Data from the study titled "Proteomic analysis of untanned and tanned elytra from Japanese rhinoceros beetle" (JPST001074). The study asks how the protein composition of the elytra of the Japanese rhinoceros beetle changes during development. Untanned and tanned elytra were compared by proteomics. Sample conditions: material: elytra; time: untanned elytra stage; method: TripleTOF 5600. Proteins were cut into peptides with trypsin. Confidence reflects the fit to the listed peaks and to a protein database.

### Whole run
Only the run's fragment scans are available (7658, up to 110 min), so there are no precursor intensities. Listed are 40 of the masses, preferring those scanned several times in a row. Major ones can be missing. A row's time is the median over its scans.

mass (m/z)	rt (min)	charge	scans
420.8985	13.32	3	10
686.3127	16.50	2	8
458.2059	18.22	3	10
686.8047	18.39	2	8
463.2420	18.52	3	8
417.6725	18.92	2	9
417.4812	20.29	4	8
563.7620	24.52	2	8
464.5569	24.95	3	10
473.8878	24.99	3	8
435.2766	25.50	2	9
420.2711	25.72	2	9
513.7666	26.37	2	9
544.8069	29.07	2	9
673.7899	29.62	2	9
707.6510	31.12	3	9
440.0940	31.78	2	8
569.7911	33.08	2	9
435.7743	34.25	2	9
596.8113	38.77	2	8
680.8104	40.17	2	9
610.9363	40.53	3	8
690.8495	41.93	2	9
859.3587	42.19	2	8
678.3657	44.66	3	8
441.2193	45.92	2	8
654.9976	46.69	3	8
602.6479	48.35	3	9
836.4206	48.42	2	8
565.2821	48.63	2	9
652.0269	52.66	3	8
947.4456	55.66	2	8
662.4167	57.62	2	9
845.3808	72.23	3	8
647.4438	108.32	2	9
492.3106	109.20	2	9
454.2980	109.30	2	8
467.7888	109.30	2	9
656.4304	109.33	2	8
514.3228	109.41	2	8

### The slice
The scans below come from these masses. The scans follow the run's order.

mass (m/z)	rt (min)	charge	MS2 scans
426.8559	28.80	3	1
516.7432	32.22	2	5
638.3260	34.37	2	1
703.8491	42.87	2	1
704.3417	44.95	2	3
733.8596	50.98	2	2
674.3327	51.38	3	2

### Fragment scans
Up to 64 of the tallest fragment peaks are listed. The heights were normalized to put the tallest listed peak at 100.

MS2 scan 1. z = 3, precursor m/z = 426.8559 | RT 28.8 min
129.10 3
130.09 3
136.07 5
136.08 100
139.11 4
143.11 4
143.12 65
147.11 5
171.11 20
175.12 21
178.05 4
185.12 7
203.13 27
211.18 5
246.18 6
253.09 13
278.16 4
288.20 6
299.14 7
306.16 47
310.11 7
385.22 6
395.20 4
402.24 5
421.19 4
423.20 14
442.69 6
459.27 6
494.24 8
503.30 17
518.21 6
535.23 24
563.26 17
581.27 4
Candidate peptides:
* DHGLASYNDMR (confidence 99%)
Ions assigned:
ion	m/z
y1	175.12
y2	306.16
y3	421.19
y4	535.23
b2	253.09
b3	310.11
b4	423.20
b5	494.24
b6	581.27
b6-H2O	563.26
a4	395.20
int. GL-CO	143.12
int. GL	171.11
imm. Y	136.08

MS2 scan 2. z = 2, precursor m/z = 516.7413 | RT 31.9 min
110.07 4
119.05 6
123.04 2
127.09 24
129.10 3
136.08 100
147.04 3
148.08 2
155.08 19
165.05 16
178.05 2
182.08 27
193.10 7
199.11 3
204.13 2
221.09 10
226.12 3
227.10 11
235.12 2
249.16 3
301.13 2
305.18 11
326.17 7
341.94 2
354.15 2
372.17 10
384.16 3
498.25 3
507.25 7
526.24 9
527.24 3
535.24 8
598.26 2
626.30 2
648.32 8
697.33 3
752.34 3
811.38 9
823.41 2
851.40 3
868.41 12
Candidate peptides:
* YGYVDETGK via the M+1 peak (confidence 99%)
Ions assigned:
ion	m/z
y2	204.13
y3	305.18
y6	648.32
y7	811.38
y8	868.41
b2	221.09
b3	384.16
y1-H2O	129.10
a2	193.10
imm. Y	136.08

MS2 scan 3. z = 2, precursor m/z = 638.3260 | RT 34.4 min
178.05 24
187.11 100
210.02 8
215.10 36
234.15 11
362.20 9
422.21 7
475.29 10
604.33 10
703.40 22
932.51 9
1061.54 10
Candidate peptides:
* VDEISQEISQK (confidence 99%)
Ions assigned:
ion	m/z
y3	362.20
y4	475.29
y5	604.33
y8	932.51
y9	1061.54
b2	215.10
a2	187.11

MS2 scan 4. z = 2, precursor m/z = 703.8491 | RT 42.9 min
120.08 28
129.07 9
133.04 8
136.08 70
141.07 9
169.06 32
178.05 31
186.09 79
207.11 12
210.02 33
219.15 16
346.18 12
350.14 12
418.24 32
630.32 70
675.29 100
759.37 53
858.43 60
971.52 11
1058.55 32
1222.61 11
Candidate peptides:
* GQYSLVEPDGSVR (confidence 99%)
Ions assigned:
ion	m/z
y4	418.24
y6	630.32
y7	759.37
y8	858.43
y9	971.52
y10	1058.55
b2	186.09
b2-NH3	169.06
imm. Y	136.08

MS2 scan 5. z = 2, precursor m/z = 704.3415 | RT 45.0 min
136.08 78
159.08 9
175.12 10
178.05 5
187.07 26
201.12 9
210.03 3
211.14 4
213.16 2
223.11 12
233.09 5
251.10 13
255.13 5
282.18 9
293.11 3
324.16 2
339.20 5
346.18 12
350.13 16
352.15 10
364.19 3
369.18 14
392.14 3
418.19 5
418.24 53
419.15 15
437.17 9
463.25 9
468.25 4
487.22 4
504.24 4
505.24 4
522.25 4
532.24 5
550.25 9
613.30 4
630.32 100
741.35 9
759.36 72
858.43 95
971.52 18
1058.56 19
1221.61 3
Relative to scan 4, the neutral mass is about 0.98 Da heavier. The peaks in common include that scan's y4, y6, y7, y8, y9 and y10. Shifted by that mass: scan 4's b2 to 187.07.
Candidate peptides:
* GQ[Deamidated]YSLVEPDGSVR (confidence 99%)
Ions assigned:
ion	m/z
y1	175.12
y4	418.24
y6	630.32
y7	759.36
y8	858.43
y9	971.52
y10	1058.56
y11	1221.61
b2	187.07
b3	350.13
b4	437.17
b5	550.25
y6-NH3	613.30
y7-H2O	741.35
b4-H2O	419.15
b5-H2O	532.24
a2	159.08
a5	522.25
int. SL	201.12
int. LV	213.16
int. YS-CO	223.11
int. YS-H2O	233.09
int. YS	251.10
int. Q[Deamidated]Y	293.11
int. YSL-H2O	346.18
int. YSL	364.19
int. YSLV	463.25
imm. Y	136.08

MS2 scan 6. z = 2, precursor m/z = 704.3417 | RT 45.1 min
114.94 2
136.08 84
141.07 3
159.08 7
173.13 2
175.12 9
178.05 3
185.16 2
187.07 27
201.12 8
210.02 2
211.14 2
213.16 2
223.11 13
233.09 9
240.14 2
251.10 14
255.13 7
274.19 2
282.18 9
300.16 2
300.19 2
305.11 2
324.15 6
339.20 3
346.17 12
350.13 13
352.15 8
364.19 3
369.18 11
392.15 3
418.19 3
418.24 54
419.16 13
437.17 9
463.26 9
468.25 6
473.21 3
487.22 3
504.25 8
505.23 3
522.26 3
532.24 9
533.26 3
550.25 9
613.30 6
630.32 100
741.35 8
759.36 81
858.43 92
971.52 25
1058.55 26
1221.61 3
The same precursor as scan 5 and at about the same time. Recurring here: scan 5's y1, y4, y6, y7, y8, y9, y10 and y11.
Candidate peptides:
* GQ[Deamidated]YSLVEPDGSVR (confidence 99%)
Ions assigned:
ion	m/z
y1	175.12
y2	274.19
y4	418.24
y5	533.26
y6	630.32
y7	759.36
y8	858.43
y9	971.52
y10	1058.55
y11	1221.61
b2	187.07
b3	350.13
b4	437.17
b5	550.25
y6-NH3	613.30
y7-H2O	741.35
b4-H2O	419.16
b5-H2O	532.24
a2	159.08
a5	522.26
int. SL-CO	173.13
int. LV-CO	185.16
int. SL	201.12
int. LV	213.16
int. YS-CO	223.11
int. YS-H2O	233.09
int. YS	251.10
int. SLV-H2O	282.18
int. SLV	300.19
int. YSL-H2O	346.17
int. YSL	364.19
int. YSLV	463.26
imm. Y	136.08

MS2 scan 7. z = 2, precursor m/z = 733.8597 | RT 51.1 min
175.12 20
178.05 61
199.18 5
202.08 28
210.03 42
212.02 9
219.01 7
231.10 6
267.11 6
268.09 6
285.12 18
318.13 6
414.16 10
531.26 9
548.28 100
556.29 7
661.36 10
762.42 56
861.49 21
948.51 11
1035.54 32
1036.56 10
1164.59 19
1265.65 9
Candidate peptides:
* NSTESSVTIPFER (confidence 99%)
Ions assigned:
ion	m/z
y1	175.12
y4	548.28
y5	661.36
y6	762.42
y7	861.49
y8	948.51
y9	1035.54
y10	1164.59
y11	1265.65
b2	202.08
y4-NH3	531.26
b3-H2O	285.12
b4-H2O	414.16
int. TE	231.10
int. STE	318.13
y9+i	1036.56

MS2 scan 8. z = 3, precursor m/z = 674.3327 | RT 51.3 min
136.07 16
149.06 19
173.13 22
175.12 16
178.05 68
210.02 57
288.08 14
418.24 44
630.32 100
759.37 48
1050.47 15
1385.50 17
Relative to scan 6, this peptide measures about 613.31 Da heavier. The peaks in common include that scan's y1, y4, y6 and y7. Shifted by that mass: that scan's b4 to 1050.47 (b10 here).
Candidate peptides:
* DGDVVKGQ[Deamidated]YSLVEPDGSVR (confidence 75%)
* DGDVVKGQYSLVEPDGSVR via the M+1 peak (confidence 15%)
A deamidated peptide is hard to tell from a heavier isotope of the unmodified one.
Ions assigned for the leading candidate:
ion	m/z
y1	175.12
y4	418.24
y6	630.32
y7	759.37
b3	288.08
b10	1050.47
imm. Y	136.07

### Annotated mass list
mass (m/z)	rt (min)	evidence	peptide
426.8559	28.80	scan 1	DHGLASYNDMR
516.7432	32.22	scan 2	YGYVDETGK via the M+1 peak
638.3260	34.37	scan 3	VDEISQEISQK
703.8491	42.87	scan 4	GQYSLVEPDGSVR
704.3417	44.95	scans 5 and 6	GQ[Deamidated]YSLVEPDGSVR
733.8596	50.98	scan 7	NSTESSVTIPFER
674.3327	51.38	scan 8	DGDVVKGQ[Deamidated]YSLVEPDGSVR (uncertain)